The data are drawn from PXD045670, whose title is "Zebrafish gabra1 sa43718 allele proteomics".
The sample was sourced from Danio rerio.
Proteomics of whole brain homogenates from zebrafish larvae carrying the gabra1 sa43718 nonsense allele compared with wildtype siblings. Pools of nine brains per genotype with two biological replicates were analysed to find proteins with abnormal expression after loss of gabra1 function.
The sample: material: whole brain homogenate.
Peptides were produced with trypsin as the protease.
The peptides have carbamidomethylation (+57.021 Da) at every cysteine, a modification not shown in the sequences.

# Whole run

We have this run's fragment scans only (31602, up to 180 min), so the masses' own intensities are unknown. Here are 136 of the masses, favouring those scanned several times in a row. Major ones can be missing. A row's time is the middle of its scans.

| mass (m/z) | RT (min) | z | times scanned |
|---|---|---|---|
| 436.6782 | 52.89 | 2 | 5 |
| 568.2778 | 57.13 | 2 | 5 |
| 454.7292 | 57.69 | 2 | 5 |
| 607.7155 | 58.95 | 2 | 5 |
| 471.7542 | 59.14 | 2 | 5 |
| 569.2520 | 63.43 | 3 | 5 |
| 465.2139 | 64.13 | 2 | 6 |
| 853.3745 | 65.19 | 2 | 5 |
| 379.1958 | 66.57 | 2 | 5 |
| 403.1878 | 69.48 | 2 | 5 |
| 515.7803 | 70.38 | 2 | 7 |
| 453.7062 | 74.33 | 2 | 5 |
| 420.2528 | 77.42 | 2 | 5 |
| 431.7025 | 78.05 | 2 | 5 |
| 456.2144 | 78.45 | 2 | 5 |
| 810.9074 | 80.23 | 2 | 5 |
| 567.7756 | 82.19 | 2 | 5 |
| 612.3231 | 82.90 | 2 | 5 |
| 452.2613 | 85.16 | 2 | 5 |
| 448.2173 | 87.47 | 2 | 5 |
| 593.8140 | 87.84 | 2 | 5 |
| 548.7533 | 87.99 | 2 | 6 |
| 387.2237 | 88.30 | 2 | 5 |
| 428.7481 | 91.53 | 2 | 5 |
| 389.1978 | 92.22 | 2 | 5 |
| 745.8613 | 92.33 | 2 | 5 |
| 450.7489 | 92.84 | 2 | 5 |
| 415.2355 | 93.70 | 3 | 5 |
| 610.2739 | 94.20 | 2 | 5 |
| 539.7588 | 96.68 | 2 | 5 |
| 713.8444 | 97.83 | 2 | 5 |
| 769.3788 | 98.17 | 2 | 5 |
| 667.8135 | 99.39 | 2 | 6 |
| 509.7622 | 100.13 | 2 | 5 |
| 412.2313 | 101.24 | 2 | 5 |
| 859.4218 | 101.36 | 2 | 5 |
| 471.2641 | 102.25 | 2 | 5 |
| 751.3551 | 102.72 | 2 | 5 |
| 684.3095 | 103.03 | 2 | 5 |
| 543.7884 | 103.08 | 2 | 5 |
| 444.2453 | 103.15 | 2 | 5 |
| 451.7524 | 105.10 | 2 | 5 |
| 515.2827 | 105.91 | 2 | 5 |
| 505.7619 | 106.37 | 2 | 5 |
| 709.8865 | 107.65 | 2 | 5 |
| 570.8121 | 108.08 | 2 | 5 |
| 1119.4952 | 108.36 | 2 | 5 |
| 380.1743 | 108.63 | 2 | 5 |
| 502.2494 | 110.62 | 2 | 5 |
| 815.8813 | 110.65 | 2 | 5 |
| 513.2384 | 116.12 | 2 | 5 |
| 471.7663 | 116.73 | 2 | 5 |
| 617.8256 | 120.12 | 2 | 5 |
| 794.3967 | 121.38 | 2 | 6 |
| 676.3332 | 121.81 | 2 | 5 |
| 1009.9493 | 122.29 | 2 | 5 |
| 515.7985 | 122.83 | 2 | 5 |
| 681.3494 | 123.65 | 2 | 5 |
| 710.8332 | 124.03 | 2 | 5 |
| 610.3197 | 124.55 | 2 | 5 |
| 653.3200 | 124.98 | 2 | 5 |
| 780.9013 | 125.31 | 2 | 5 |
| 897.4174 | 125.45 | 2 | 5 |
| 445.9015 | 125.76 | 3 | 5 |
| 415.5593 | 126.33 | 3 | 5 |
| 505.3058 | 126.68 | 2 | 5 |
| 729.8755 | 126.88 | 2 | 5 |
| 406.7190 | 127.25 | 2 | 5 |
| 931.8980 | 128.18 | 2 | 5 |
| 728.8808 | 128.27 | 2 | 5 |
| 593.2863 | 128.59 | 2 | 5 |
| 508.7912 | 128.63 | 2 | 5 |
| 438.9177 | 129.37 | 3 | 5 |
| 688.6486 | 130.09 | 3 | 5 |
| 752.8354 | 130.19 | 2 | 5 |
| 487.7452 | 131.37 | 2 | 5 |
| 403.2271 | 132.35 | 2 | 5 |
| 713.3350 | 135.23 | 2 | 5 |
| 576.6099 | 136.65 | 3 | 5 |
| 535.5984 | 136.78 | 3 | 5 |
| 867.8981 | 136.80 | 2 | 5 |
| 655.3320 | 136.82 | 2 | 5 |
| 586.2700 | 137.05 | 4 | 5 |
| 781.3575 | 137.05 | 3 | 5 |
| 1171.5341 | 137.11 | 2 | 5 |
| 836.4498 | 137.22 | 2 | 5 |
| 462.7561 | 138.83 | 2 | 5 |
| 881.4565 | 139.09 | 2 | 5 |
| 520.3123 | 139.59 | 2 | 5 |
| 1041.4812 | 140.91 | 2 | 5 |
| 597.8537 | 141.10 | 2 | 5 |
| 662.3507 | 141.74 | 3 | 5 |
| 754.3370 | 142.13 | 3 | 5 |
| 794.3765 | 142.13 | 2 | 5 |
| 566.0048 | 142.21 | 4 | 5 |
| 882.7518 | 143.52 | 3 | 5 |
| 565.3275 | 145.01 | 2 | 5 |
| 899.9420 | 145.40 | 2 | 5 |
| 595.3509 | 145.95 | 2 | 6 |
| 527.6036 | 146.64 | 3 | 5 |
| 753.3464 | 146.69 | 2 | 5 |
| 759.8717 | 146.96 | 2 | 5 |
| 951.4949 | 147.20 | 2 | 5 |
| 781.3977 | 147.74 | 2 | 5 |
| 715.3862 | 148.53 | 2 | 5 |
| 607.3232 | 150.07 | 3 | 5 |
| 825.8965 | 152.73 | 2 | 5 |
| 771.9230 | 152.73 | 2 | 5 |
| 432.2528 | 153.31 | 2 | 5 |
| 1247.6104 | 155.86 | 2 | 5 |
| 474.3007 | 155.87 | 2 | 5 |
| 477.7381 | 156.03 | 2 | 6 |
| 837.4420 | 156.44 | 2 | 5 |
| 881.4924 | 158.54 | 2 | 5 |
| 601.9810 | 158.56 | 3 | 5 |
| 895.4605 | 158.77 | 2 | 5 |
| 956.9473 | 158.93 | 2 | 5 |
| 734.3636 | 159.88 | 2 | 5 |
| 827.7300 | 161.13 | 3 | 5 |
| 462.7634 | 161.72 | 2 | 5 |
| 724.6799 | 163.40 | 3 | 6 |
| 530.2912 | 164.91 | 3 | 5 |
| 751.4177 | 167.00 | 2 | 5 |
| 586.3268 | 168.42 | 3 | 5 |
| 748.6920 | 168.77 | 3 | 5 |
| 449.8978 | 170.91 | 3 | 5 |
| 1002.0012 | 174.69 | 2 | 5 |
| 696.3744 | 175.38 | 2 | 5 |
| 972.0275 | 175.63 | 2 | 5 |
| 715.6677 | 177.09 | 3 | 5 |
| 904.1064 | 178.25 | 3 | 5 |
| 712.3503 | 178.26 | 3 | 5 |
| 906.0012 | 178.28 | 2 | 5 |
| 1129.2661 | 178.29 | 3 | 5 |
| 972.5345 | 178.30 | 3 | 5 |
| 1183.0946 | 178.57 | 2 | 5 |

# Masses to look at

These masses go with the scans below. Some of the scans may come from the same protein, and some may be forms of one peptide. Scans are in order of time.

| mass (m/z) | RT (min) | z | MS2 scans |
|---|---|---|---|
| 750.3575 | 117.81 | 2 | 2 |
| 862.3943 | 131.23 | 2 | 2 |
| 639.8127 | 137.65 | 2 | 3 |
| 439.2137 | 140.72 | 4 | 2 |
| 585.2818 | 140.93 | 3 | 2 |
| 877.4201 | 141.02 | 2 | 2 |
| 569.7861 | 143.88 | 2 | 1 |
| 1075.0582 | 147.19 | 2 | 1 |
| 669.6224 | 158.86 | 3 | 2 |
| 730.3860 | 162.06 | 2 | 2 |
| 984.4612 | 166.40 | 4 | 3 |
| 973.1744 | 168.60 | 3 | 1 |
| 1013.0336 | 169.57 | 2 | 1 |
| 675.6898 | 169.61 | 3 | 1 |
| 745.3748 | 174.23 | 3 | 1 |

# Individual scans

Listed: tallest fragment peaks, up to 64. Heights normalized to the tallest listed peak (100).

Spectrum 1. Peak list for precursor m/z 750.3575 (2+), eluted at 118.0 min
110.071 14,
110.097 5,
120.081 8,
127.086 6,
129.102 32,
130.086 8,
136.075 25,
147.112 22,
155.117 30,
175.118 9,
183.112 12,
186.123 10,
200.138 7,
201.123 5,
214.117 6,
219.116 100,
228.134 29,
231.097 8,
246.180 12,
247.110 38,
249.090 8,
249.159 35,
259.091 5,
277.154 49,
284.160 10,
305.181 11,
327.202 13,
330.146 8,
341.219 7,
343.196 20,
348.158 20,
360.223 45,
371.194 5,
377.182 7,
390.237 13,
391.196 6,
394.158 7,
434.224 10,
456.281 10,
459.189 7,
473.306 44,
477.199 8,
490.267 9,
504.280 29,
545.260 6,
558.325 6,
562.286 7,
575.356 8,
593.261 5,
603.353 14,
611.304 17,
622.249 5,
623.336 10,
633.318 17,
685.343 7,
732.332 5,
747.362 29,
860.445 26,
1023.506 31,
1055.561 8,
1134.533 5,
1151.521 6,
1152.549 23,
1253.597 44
Possible peptides:
  M(ox)VTEYLNAQESAK [almost certain, 99%]
Protein: Staphylococcal nuclease domain-containing protein 1 (snd1, Q7ZT42)
What each peak is: 129.102 (y1-H2O), 130.086 (y1-NH3), 136.075 (imm. Y), 147.112 (y1), 183.112 (b2-CH4SO), 200.138 (y2-H2O), 201.123 (y2-NH3), 219.116 (a2), 228.134 (internal LN), 231.097 (internal TE), 247.110 (b2), 249.159 (internal YL-CO), 277.154 (internal YL), 284.160 (b3-CH4SO), 305.181 (y3), 330.146 (b3-H2O), 348.158 (b3), 391.196 (internal YLN), 394.158 (internal TEY), 434.224 (y4), 459.189 (b4-H2O), 477.199 (b4), 545.260 (y5-NH3), 562.286 (y5), 622.249 (b5-H2O), 633.318 (y6), 747.362 (y7), 860.445 (y8), 1023.506 (y9), 1134.533 (y10-H2O), 1152.549 (y10), 1253.597 (y11)

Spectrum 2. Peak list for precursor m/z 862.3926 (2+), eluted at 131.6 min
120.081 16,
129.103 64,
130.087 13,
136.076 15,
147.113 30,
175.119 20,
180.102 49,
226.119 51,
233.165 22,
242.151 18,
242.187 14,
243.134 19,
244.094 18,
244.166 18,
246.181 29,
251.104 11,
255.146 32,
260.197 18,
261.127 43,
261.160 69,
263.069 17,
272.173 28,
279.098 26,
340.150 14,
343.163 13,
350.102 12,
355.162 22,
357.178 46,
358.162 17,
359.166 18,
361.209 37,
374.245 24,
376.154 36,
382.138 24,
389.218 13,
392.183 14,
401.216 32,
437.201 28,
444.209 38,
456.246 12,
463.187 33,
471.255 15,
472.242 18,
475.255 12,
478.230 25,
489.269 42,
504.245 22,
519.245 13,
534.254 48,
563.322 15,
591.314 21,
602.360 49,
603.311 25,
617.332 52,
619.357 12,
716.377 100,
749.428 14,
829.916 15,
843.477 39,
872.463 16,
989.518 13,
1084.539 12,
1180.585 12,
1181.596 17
Possible peptides:
  AATNAM(ox)EM(ox)GVPAFPER [highly likely, 90%]
Protein: Staphylococcal nuclease domain-containing protein 1 (snd1, Q7ZT42)
What each peak is: 120.081 (imm. F), 175.119 (y1), 226.119 (b3-H2O), 401.216 (y3), 716.377 (y6), 872.463 (y8), 1084.539 (y10-CH4SO)

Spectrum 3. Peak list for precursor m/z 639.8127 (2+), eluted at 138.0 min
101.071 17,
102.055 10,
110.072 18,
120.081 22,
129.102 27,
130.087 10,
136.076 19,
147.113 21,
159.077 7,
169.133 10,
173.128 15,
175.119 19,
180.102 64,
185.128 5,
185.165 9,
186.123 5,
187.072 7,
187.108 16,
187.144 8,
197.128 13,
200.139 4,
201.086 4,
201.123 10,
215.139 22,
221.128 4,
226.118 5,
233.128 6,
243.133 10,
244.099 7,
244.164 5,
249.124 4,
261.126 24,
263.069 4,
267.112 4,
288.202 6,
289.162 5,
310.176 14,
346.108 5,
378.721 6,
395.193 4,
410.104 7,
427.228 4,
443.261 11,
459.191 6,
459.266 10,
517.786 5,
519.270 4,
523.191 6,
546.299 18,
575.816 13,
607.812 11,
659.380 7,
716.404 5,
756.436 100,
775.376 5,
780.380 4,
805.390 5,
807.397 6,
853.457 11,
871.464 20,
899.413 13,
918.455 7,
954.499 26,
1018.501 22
Possible peptides:
  LM(ox)M(ox)DPLSGLNR [almost certain, 99%]
Protein: Heterogeneous nuclear ribonucleoprotein Q (syncrip, Q6NUZ3)
What each peak is: 175.119 (y1), 197.128 (b2-CH4SO), 233.128 (a2), 261.126 (b2), 289.162 (y2), 378.721 (y7++), 410.104 (internal M(ox)M(ox)D), 427.228 (y8-H2O++), 459.191 (b4-CH4SO), 459.266 (y4), 523.191 (b4), 546.299 (y5), 607.812 (prec-CH4SO++), 659.380 (y6), 756.436 (y7), 853.457 (y8-H2O), 871.464 (y8), 954.499 (y9-CH4SO), 1018.501 (y9)

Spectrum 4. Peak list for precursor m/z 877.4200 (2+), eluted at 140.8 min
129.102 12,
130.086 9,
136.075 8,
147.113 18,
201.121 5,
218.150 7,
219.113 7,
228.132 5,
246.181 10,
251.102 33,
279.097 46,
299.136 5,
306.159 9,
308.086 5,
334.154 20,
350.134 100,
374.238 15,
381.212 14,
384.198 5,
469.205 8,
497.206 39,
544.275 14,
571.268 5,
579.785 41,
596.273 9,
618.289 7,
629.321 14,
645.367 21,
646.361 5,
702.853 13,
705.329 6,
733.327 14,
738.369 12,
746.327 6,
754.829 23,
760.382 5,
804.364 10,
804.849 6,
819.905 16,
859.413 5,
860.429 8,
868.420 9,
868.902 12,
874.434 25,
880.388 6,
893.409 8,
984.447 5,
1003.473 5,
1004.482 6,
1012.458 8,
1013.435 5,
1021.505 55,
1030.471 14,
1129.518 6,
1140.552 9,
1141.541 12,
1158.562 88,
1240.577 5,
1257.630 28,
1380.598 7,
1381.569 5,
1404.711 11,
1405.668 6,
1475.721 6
Possible peptides:
  DYAFVHFNDRDGAVK [almost certain, 99%]
Protein: Heterogeneous nuclear ribonucleoprotein Q (syncrip, Q6NUZ3)
What each peak is: 129.102 (y1-H2O), 130.086 (y1-NH3), 136.075 (imm. Y), 147.113 (y1), 219.113 (internal AF), 228.132 (internal GAV), 246.181 (y2), 251.102 (a2), 279.097 (b2), 350.134 (b3), 374.238 (y4), 469.205 (a4), 497.206 (b4), 571.268 (y10-NH3++), 579.785 (y10++), 596.273 (b5), 629.321 (y11++), 645.367 (y6), 702.853 (y12++), 705.329 (a6), 733.327 (b6), 738.369 (y13++), 754.829 (b13++), 804.364 (b14++), 819.905 (y14++), 868.902 (prec-NH3++), 874.434 (y8), 1004.482 (y9-NH3), 1021.505 (y9), 1140.552 (y10-H2O), 1141.541 (y10-NH3), 1158.562 (y10), 1257.630 (y11), 1380.598 (b11)

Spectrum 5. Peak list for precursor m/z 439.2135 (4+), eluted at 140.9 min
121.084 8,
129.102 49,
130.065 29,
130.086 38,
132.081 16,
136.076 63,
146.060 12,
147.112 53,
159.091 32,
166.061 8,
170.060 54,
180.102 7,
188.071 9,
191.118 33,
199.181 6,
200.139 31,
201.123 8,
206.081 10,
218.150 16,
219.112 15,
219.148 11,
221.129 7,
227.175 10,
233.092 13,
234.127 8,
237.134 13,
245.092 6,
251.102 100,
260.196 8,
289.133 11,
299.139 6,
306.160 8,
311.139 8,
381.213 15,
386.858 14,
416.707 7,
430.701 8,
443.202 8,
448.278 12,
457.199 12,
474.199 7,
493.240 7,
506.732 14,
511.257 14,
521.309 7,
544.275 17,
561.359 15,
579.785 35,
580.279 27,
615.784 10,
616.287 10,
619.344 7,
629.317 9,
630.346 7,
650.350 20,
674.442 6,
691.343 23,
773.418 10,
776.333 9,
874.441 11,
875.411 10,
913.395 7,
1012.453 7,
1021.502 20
The same neutral mass as scan 4, at another charge and at about the same time. Shared peaks include scan 4's y1, y8, y9, y10++ and y11++.
Possible peptides:
  DYAFVHFNDRDGAVK [highly likely, 85%]
Protein: Heterogeneous nuclear ribonucleoprotein Q (syncrip, Q6NUZ3)
What each peak is: 129.102 (y1-H2O), 130.086 (y1-NH3), 136.076 (imm. Y), 147.112 (y1), 251.102 (a2), 386.858 (y10+++), 511.257 (y9++), 579.785 (y10++), 629.317 (y11++), 874.441 (y8), 1021.502 (y9)

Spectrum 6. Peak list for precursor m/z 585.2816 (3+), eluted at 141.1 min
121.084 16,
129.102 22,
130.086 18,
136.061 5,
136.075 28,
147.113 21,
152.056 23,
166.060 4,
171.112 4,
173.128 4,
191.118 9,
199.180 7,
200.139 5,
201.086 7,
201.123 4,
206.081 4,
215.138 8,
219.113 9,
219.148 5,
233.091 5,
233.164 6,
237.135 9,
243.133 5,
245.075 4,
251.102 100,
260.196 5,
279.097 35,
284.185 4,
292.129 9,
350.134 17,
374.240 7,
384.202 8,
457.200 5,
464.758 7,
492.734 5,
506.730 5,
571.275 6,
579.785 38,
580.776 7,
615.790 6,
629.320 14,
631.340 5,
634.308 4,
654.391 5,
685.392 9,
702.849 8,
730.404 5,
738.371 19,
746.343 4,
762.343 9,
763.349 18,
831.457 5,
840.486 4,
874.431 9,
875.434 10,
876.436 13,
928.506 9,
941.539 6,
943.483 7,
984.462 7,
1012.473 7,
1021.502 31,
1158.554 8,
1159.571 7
Same neutral mass as scan 5, in a different charge state and at about the same time. Shared peaks include that scan's y1, y8, y9, y10++ and y11++.
Possible peptides:
  DYAFVHFNDRDGAVK [almost certain, 99%]
Protein: Heterogeneous nuclear ribonucleoprotein Q (syncrip, Q6NUZ3)
What each peak is: 129.102 (y1-H2O), 130.086 (y1-NH3), 136.075 (imm. Y), 147.113 (y1), 171.112 (internal AV), 191.118 (internal AF-CO), 219.113 (internal AF), 237.135 (internal VH), 251.102 (a2), 279.097 (b2), 350.134 (b3), 374.240 (y4), 384.202 (internal FVH), 571.275 (y10-NH3++), 579.785 (y10++), 629.320 (y11++), 702.849 (y12++), 738.371 (y13++), 874.431 (y8), 875.434 (y8 M+1), 1021.502 (y9), 1158.554 (y10)

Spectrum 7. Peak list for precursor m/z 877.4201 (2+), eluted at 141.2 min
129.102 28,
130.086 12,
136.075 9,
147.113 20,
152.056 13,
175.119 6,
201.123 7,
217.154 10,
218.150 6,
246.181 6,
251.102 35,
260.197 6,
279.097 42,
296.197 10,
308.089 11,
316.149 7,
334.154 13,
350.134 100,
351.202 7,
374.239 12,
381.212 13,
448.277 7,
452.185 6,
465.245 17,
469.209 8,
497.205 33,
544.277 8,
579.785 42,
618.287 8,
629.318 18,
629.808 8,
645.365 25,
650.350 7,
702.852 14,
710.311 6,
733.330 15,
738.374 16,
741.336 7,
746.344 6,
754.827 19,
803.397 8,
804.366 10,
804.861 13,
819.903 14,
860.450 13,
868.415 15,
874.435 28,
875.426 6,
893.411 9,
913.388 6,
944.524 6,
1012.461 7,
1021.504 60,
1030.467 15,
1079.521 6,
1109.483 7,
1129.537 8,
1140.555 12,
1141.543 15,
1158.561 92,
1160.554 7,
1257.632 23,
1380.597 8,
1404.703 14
The same precursor as scan 4 and at about the same time. The peaks in common include scan 4's y9, y10, y10++, y11, y11++, y12++, y13++ and y14++.
Possible peptides:
  DYAFVHFNDRDGAVK [almost certain, 99%]
Protein: Heterogeneous nuclear ribonucleoprotein Q (syncrip, Q6NUZ3)
What each peak is: 129.102 (y1-H2O), 130.086 (y1-NH3), 136.075 (imm. Y), 147.113 (y1), 246.181 (y2), 251.102 (a2), 279.097 (b2), 350.134 (b3), 374.239 (y4), 469.209 (a4), 497.205 (b4), 579.785 (y10++), 629.318 (y11++), 645.365 (y6), 702.852 (y12++), 710.311 (b12-H2O++), 733.330 (b6), 738.374 (y13++), 754.827 (b13++), 804.366 (b14++), 804.861 (b14++ M+1), 819.903 (y14++), 868.415 (prec-H2O++), 874.435 (y8), 1021.504 (y9), 1140.555 (y10-H2O), 1141.543 (y10-NH3), 1158.561 (y10), 1257.632 (y11), 1380.597 (b11), 1404.703 (y12)

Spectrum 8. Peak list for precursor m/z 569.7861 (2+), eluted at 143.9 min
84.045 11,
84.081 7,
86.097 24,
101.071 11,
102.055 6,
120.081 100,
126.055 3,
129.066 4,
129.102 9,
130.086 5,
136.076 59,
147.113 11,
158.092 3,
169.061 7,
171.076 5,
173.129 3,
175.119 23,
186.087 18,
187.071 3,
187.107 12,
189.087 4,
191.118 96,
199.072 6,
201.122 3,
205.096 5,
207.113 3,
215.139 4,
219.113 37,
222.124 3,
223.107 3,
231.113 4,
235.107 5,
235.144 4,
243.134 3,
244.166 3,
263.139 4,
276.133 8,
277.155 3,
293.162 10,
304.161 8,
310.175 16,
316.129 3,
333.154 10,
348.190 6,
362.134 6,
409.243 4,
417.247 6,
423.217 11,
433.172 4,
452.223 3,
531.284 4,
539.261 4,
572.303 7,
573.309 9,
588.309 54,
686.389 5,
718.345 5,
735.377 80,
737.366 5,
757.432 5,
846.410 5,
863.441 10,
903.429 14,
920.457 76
Possible peptides:
  AFGQFGNLER [almost certain, 99%]
Protein: Heterogeneous nuclear ribonucleoprotein Q (syncrip, Q6NUZ3)
What each peak is: 84.045 (imm. E-H2O), 86.097 (imm. L/I), 101.071 (imm. Q), 102.055 (imm. E), 120.081 (imm. F), 158.092 (y1-NH3), 175.119 (y1), 186.087 (internal GQ), 191.118 (a2), 205.096 (internal FG), 215.139 (internal LE-CO), 219.113 (b2), 243.134 (internal LE), 276.133 (b3), 304.161 (y2), 333.154 (internal FGQ), 417.247 (y3), 423.217 (y7-H2O++), 452.223 (y8-NH3++), 531.284 (y4), 588.309 (y5), 718.345 (y6-NH3), 735.377 (y6), 846.410 (y7-NH3), 863.441 (y7), 903.429 (y8-NH3), 920.457 (y8)

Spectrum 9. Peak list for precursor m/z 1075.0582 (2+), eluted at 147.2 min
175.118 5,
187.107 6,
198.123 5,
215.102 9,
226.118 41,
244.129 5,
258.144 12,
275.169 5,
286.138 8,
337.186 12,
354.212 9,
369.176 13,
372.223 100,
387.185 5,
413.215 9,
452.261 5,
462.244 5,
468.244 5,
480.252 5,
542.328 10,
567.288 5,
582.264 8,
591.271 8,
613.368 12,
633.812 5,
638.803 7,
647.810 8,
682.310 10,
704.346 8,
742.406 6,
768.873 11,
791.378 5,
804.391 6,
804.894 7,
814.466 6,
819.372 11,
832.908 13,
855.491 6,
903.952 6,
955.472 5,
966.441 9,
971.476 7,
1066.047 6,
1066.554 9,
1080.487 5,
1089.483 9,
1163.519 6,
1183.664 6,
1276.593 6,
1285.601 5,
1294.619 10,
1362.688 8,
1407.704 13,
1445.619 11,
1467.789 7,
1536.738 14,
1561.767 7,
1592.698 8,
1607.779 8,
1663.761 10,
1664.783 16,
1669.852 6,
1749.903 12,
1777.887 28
Possible peptides:
  AAVTHSDHFNTLLEAGLPQK [almost certain, 98%]
Protein: Heterogeneous nuclear ribonucleoprotein Q (syncrip, Q6NUZ3)
What each peak is: 198.123 (internal PQ-CO), 226.118 (internal PQ), 258.144 (y2-NH3), 275.169 (y2), 354.212 (y3-H2O), 372.223 (y3), 452.261 (a5), 462.244 (b5-H2O), 480.252 (b5), 542.328 (y5), 567.288 (b6), 582.264 (b11-H2O++), 591.271 (b11++), 613.368 (y6), 638.803 (b12-H2O++), 647.810 (b12++), 682.310 (b7), 704.346 (b13++), 742.406 (y7), 768.873 (b14++), 791.378 (a8), 804.391 (b15++), 804.894 (b15++ M+1), 819.372 (b8), 832.908 (b16++), 855.491 (y8), 903.952 (y16++), 966.441 (b9), 1066.047 (prec-H2O++), 1066.554 (prec-H2O++ M+1), 1080.487 (b10), 1163.519 (b11-H2O), 1183.664 (y11), 1276.593 (b12-H2O), 1294.619 (b12), 1407.704 (b13), 1467.789 (y13), 1536.738 (b14), 1607.779 (b15), 1664.783 (b16), 1669.852 (y15), 1777.887 (b17)

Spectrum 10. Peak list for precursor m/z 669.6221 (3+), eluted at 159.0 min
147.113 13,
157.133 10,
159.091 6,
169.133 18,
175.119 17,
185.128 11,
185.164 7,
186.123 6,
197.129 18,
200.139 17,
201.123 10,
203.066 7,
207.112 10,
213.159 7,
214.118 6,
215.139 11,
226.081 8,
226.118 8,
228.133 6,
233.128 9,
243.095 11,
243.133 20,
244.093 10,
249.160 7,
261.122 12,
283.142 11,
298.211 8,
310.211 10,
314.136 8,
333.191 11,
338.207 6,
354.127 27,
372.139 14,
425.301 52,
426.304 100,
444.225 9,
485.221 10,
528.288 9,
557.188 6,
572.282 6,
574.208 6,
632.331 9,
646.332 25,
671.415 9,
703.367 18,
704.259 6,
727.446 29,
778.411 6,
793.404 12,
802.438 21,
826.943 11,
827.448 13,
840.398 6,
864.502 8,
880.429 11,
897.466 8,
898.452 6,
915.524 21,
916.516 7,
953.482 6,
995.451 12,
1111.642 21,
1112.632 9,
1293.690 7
Possible peptides:
  SDNQEFYQDSFGQQWK [almost certain, 99%]
Protein: Heterogeneous nuclear ribonucleoprotein Q (syncrip, Q6NUZ3)
What each peak is: 147.113 (y1), 159.091 (imm. W), 203.066 (b2), 333.191 (y2), 444.225 (y3-NH3), 557.188 (b5-NH3), 572.282 (y4-NH3), 574.208 (b5), 646.332 (y5), 793.404 (y6), 880.429 (y7), 995.451 (y8)

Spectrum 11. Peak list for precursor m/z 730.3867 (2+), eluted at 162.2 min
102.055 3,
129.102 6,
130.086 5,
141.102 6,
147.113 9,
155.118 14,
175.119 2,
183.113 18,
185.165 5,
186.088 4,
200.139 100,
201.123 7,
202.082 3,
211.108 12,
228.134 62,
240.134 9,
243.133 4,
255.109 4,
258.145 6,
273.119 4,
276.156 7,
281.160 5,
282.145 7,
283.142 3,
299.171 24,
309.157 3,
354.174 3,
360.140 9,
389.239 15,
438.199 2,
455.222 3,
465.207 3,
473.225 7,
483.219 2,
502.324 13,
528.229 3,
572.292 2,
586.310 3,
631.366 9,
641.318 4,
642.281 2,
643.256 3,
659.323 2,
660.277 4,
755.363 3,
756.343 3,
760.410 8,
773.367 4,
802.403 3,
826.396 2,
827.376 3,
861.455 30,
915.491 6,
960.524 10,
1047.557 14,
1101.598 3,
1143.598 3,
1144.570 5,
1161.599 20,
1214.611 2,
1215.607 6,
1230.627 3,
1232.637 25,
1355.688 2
Possible peptides:
  NLANSVTEEILEK [almost certain, 99%]
Protein: Heterogeneous nuclear ribonucleoprotein Q (syncrip, Q6NUZ3)
What each peak is: 102.055 (imm. E), 129.102 (y1-H2O), 130.086 (y1-NH3), 147.113 (y1), 183.113 (internal VT-H2O), 186.088 (internal AN), 200.139 (a2), 201.123 (internal VT), 202.082 (internal NS), 211.108 (b2-NH3), 228.134 (b2), 243.133 (internal EI), 255.109 (internal ANS-H2O), 258.145 (y2-H2O), 273.119 (internal ANS), 276.156 (y2), 281.160 (b3-H2O), 282.145 (b3-NH3), 299.171 (b3), 360.140 (internal TEE), 389.239 (y3), 473.225 (internal TEEI), 483.219 (b5-NH3), 502.324 (y4), 631.366 (y5), 760.410 (y6), 861.455 (y7), 960.524 (y8), 1047.557 (y9), 1143.598 (y10-H2O), 1144.570 (y10-NH3), 1161.599 (y10), 1215.607 (y11-NH3), 1232.637 (y11)

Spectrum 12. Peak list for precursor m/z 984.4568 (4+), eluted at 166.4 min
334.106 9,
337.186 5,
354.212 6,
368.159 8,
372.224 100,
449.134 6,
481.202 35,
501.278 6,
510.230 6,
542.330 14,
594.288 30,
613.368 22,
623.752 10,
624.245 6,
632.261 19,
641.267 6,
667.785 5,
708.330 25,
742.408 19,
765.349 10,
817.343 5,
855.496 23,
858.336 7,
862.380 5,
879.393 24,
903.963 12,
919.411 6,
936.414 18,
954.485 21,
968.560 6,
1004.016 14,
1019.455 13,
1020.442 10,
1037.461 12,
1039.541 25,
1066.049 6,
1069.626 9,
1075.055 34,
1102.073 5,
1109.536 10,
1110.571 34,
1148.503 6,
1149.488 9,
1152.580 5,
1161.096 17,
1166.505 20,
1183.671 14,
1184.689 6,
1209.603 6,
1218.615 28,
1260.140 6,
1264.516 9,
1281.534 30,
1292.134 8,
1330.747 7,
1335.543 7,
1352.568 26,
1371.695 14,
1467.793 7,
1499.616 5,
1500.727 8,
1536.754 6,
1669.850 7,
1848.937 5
Against scan 9, the neutral mass is about 1785.70 Da heavier. The peaks in common include scan 9's y5, y6, y7, y8, y11, y13, y15 and y16++.
Possible peptides:
  (ac)-ATEHINGNGTEDAM(ox)DTAAAVTHSDHFNTLLEAGLPQK [almost certain, 99%]
Protein: Heterogeneous nuclear ribonucleoprotein Q (syncrip, Q6NUZ3)
What each peak is: 334.106 (internal DAM(ox)), 354.212 (y3-H2O), 368.159 (internal TEH), 372.224 (y3), 449.134 (internal DAM(ox)D), 481.202 (b4), 510.230 (b10-H2O++), 542.330 (y5), 594.288 (b5), 613.368 (y6), 632.261 (b12-H2O++), 641.267 (b12++), 667.785 (b13-H2O++), 708.330 (b6), 742.408 (y7), 765.349 (b7), 855.496 (y8), 858.336 (b16++), 862.380 (b8-NH3), 879.393 (b8), 903.963 (y16++), 936.414 (b9), 954.485 (y17++), 1004.016 (y18++), 1019.455 (b10-H2O), 1020.442 (b10-NH3), 1037.461 (b10), 1039.541 (y19++), 1066.049 (y20-H2O++), 1069.626 (y10), 1075.055 (y20++), 1102.073 (y21-NH3++), 1110.571 (y21++), 1148.503 (b11-H2O), 1149.488 (b11-NH3), 1152.580 (y22-NH3++), 1161.096 (y22++), 1166.505 (b11), 1183.671 (y11), 1209.603 (y23-H2O++), 1218.615 (y23++), 1264.516 (b12-NH3), 1281.534 (b12), 1292.134 (y24++), 1330.747 (y12), 1335.543 (b13-NH3), 1352.568 (b13), 1467.793 (y13), 1499.616 (b14), 1669.850 (y15)

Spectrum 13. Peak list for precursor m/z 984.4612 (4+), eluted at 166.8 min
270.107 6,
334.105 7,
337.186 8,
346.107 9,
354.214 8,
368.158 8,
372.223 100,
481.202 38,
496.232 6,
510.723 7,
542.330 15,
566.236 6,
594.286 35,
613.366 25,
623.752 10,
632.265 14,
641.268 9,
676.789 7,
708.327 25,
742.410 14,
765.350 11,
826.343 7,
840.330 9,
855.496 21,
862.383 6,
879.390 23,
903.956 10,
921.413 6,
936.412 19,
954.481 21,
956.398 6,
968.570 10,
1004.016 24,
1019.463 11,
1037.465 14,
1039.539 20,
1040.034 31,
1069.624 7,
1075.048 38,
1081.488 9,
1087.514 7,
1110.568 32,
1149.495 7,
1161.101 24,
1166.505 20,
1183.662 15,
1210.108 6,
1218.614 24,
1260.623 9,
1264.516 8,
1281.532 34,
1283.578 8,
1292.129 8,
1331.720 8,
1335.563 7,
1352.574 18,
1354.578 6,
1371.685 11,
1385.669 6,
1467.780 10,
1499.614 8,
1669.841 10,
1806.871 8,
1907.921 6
The same precursor as scan 12 and at about the same time. The peaks in common include scan 12's y17++, y18++, y19++, y20++, y21++, y22++, y23++ and y24++.
Possible peptides:
  (ac)-ATEHINGNGTEDAM(ox)DTAAAVTHSDHFNTLLEAGLPQK [almost certain, 99%]
Protein: Heterogeneous nuclear ribonucleoprotein Q (syncrip, Q6NUZ3)
What each peak is: 334.105 (internal DAM(ox)), 354.214 (y3-H2O), 368.158 (internal TEH), 372.223 (y3), 481.202 (b4), 510.723 (b10-NH3++), 542.330 (y5), 594.286 (b5), 613.366 (y6), 632.265 (b12-H2O++), 641.268 (b12++), 676.789 (b13++), 708.327 (b6), 742.410 (y7), 765.350 (b7), 855.496 (y8), 862.383 (b8-NH3), 879.390 (b8), 903.956 (y16++), 936.412 (b9), 954.481 (y17++), 956.398 (b19-NH3++), 968.570 (y9), 1004.016 (y18++), 1019.463 (y29+++), 1037.465 (b10), 1039.539 (y19++), 1040.034 (y19++ M+1), 1069.624 (y10), 1075.048 (y20++), 1110.568 (y21++), 1149.495 (b11-NH3), 1161.101 (y22++), 1166.505 (b11), 1183.662 (y11), 1210.108 (y23-NH3++), 1218.614 (y23++), 1264.516 (b12-NH3), 1281.532 (b12), 1292.129 (y24++), 1335.563 (b13-NH3), 1352.574 (b13), 1467.780 (y13), 1499.614 (b14), 1669.841 (y15)

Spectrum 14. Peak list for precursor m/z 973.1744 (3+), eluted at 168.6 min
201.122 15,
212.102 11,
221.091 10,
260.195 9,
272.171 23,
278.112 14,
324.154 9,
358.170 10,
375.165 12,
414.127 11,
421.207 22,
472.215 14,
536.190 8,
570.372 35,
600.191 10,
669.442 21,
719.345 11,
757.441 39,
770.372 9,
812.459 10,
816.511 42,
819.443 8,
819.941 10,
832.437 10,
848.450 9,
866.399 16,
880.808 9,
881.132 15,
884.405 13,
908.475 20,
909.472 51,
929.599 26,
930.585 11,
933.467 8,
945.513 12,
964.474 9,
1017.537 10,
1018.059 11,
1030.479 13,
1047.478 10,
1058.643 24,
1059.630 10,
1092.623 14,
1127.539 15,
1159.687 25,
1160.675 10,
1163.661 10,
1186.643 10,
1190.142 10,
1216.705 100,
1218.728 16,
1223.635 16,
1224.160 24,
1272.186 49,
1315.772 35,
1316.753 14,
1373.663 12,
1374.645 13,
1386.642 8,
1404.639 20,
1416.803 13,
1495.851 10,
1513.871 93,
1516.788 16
Possible peptides:
  YGGPPPESVYTGAQPTVGTEIFVGKIPR [almost certain, 99%]
Protein: Heterogeneous nuclear ribonucleoprotein Q (syncrip, Q6NUZ3)
What each peak is: 201.122 (internal TV), 212.102 (internal GGP), 221.091 (b2), 272.171 (y2), 278.112 (b3), 324.154 (internal PPE), 358.170 (internal TGAQ), 375.165 (b4), 421.207 (internal PPPE), 472.215 (b5), 570.372 (y5), 669.442 (y6), 757.441 (y14++), 812.459 (y15-H2O++), 816.511 (y7), 866.399 (b9-H2O), 880.808 (y25+++), 884.405 (b9), 929.599 (y8), 1017.537 (y19++), 1047.478 (b10), 1058.643 (y9), 1159.687 (y10), 1216.705 (y11), 1223.635 (y23++), 1272.186 (y24++), 1315.772 (y12), 1386.642 (b14-H2O), 1404.639 (b14), 1416.803 (y13), 1495.851 (y14-H2O), 1513.871 (y14)

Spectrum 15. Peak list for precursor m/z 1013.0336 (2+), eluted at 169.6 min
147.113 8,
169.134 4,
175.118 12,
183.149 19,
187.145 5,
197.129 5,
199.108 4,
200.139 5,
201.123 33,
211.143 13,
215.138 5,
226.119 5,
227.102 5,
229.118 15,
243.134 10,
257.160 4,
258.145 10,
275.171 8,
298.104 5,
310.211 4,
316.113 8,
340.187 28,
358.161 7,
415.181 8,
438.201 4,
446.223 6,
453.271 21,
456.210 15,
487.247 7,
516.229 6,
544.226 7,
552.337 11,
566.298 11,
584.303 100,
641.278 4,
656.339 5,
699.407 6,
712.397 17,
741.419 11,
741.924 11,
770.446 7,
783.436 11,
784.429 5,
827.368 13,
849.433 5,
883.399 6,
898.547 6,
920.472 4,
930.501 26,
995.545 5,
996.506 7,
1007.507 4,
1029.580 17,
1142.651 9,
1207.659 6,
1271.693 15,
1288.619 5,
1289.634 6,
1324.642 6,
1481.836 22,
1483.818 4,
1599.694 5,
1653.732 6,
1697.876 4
Possible peptides:
  DLEGEPIEIVFAKPPDQK [almost certain, 99%]
Protein: a variant or close relative of Heterogeneous nuclear ribonucleoprotein Q (syncrip, Q6NUZ3)
What each peak is: 147.113 (y1), 183.149 (internal PI-CO), 199.108 (internal EP-CO), 200.139 (internal AK), 201.123 (a2), 211.143 (internal PI), 215.138 (internal LE-CO), 227.102 (internal EP), 229.118 (b2), 243.134 (internal LE), 257.160 (y2-H2O), 258.145 (y2-NH3), 275.171 (y2), 298.104 (internal EGE-H2O), 316.113 (internal EGE), 340.187 (internal EPI), 358.161 (b3), 415.181 (b4), 438.201 (internal PPDQ), 453.271 (internal PIEI), 487.247 (y4), 516.229 (a5), 544.226 (b5), 552.337 (internal PIEIV), 566.298 (y5-H2O), 584.303 (y5), 641.278 (b6), 699.407 (internal PIEIVF), 712.397 (y6), 741.419 (y13++), 741.924 (y13++ M+1), 783.436 (y7), 883.399 (b8), 930.501 (y8), 1029.580 (y9), 1142.651 (y10), 1271.693 (y11), 1481.836 (y13)

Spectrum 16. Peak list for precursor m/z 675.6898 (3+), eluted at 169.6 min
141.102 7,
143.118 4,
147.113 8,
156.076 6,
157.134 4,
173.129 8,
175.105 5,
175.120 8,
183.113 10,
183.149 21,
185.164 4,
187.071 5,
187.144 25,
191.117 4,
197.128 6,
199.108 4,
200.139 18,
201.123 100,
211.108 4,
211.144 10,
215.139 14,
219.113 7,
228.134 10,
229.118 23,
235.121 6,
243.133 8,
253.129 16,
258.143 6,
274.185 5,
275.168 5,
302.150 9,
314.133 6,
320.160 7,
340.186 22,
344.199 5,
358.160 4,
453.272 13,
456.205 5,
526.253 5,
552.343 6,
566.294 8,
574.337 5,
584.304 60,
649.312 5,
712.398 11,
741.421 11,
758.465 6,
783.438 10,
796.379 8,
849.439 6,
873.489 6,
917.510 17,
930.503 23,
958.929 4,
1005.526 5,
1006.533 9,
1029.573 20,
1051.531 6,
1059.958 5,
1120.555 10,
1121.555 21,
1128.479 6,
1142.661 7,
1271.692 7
The same neutral mass as scan 15, at another charge and at about the same time. The peaks in common include that scan's y5, y6, y7, y8, y9, y10, y11 and y13++.
Possible peptides:
  DLEGEPIEIVFAKPPDQK [almost certain, 99%]
Protein: a variant or close relative of Heterogeneous nuclear ribonucleoprotein Q (syncrip, Q6NUZ3)
What each peak is: 147.113 (y1), 183.149 (internal PI-CO), 187.071 (internal EG), 191.117 (internal FA-CO), 200.139 (internal AK), 201.123 (a2), 211.108 (b2-H2O), 211.144 (internal PI), 215.139 (internal LE-CO), 219.113 (internal FA), 229.118 (b2), 235.121 (y4-H2O++), 243.133 (internal LE), 258.143 (y2-NH3), 275.168 (y2), 340.186 (internal EPI), 358.160 (b3), 453.272 (internal PIEI), 566.294 (y5-H2O), 584.304 (y5), 712.398 (y6), 741.421 (y13++), 783.438 (y7), 930.503 (y8), 1029.573 (y9), 1142.661 (y10), 1271.692 (y11)

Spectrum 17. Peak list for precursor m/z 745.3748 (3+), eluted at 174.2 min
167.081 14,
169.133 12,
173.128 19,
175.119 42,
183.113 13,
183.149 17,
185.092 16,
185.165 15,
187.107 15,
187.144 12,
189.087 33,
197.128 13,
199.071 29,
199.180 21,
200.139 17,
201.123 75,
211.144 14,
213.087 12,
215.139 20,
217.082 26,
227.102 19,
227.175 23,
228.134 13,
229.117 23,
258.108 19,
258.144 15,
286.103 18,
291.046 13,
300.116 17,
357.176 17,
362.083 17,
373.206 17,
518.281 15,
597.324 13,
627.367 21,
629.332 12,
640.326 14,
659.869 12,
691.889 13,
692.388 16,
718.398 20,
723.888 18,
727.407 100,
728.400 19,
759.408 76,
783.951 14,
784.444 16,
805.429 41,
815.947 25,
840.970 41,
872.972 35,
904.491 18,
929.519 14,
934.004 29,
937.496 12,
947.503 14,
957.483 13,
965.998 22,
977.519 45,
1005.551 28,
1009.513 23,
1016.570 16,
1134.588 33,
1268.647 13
Possible peptides:
  DTSGENIAESLVAEGLAM(ox)VRR [highly likely, 90%]
Protein: Staphylococcal nuclease domain-containing protein 1 (snd1, Q7ZT42)
What each peak is: 175.119 (y1), 189.087 (a2), 199.071 (b2-H2O), 217.082 (b2), 258.108 (internal AEG), 286.103 (b3-H2O), 357.176 (internal ENI), 691.889 (y13-CH4SO++), 692.388 (y13-CH4SO++ M+1), 723.888 (y13++), 727.407 (y14-CH4SO++), 759.408 (y14++), 783.951 (y15-CH4SO++), 815.947 (y15++), 840.970 (y16-CH4SO++), 872.972 (y16++), 934.004 (y18-CH4SO++), 937.496 (y17++), 947.503 (y8), 957.483 (y18-NH3++), 965.998 (y18++), 977.519 (y19-CH4SO++), 1009.513 (y19++)

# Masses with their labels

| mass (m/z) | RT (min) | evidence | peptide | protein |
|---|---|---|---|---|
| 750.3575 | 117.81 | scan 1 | M(ox)VTEYLNAQESAK | snd1 |
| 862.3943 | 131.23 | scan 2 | AATNAM(ox)EM(ox)GVPAFPER | snd1 |
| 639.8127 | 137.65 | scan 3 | LM(ox)M(ox)DPLSGLNR | syncrip |
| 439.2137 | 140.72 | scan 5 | DYAFVHFNDRDGAVK | syncrip |
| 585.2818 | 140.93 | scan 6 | DYAFVHFNDRDGAVK | syncrip |
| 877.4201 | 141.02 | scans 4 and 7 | DYAFVHFNDRDGAVK | syncrip |
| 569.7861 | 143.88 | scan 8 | AFGQFGNLER | syncrip |
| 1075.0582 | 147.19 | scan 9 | AAVTHSDHFNTLLEAGLPQK | syncrip |
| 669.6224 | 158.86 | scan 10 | SDNQEFYQDSFGQQWK | syncrip |
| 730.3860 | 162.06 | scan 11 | NLANSVTEEILEK | syncrip |
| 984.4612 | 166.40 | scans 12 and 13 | (ac)-ATEHINGNGTEDAM(ox)DTAAAVTHSDHFNTLLEAGLPQK | syncrip |
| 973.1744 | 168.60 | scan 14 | YGGPPPESVYTGAQPTVGTEIFVGKIPR | syncrip |
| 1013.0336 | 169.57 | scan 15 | DLEGEPIEIVFAKPPDQK | a variant or close relative of syncrip |
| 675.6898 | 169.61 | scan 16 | DLEGEPIEIVFAKPPDQK | a variant or close relative of syncrip |
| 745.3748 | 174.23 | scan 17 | DTSGENIAESLVAEGLAM(ox)VRR | snd1 |

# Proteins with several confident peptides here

- Scans 1, 2 and 17: 3 peptides of Staphylococcal nuclease domain-containing protein 1 (snd1, Q7ZT42). These scans cover residues 117-137, 426-441 and 877-889 of its 897 residues.
- Scans 3, 4, 5, 6, 7, 8, 9, 10, 11, 12, 13, 14, 15 and 16: 9 peptides of Heterogeneous nuclear ribonucleoprotein Q (syncrip, Q6NUZ3) or of its close relatives.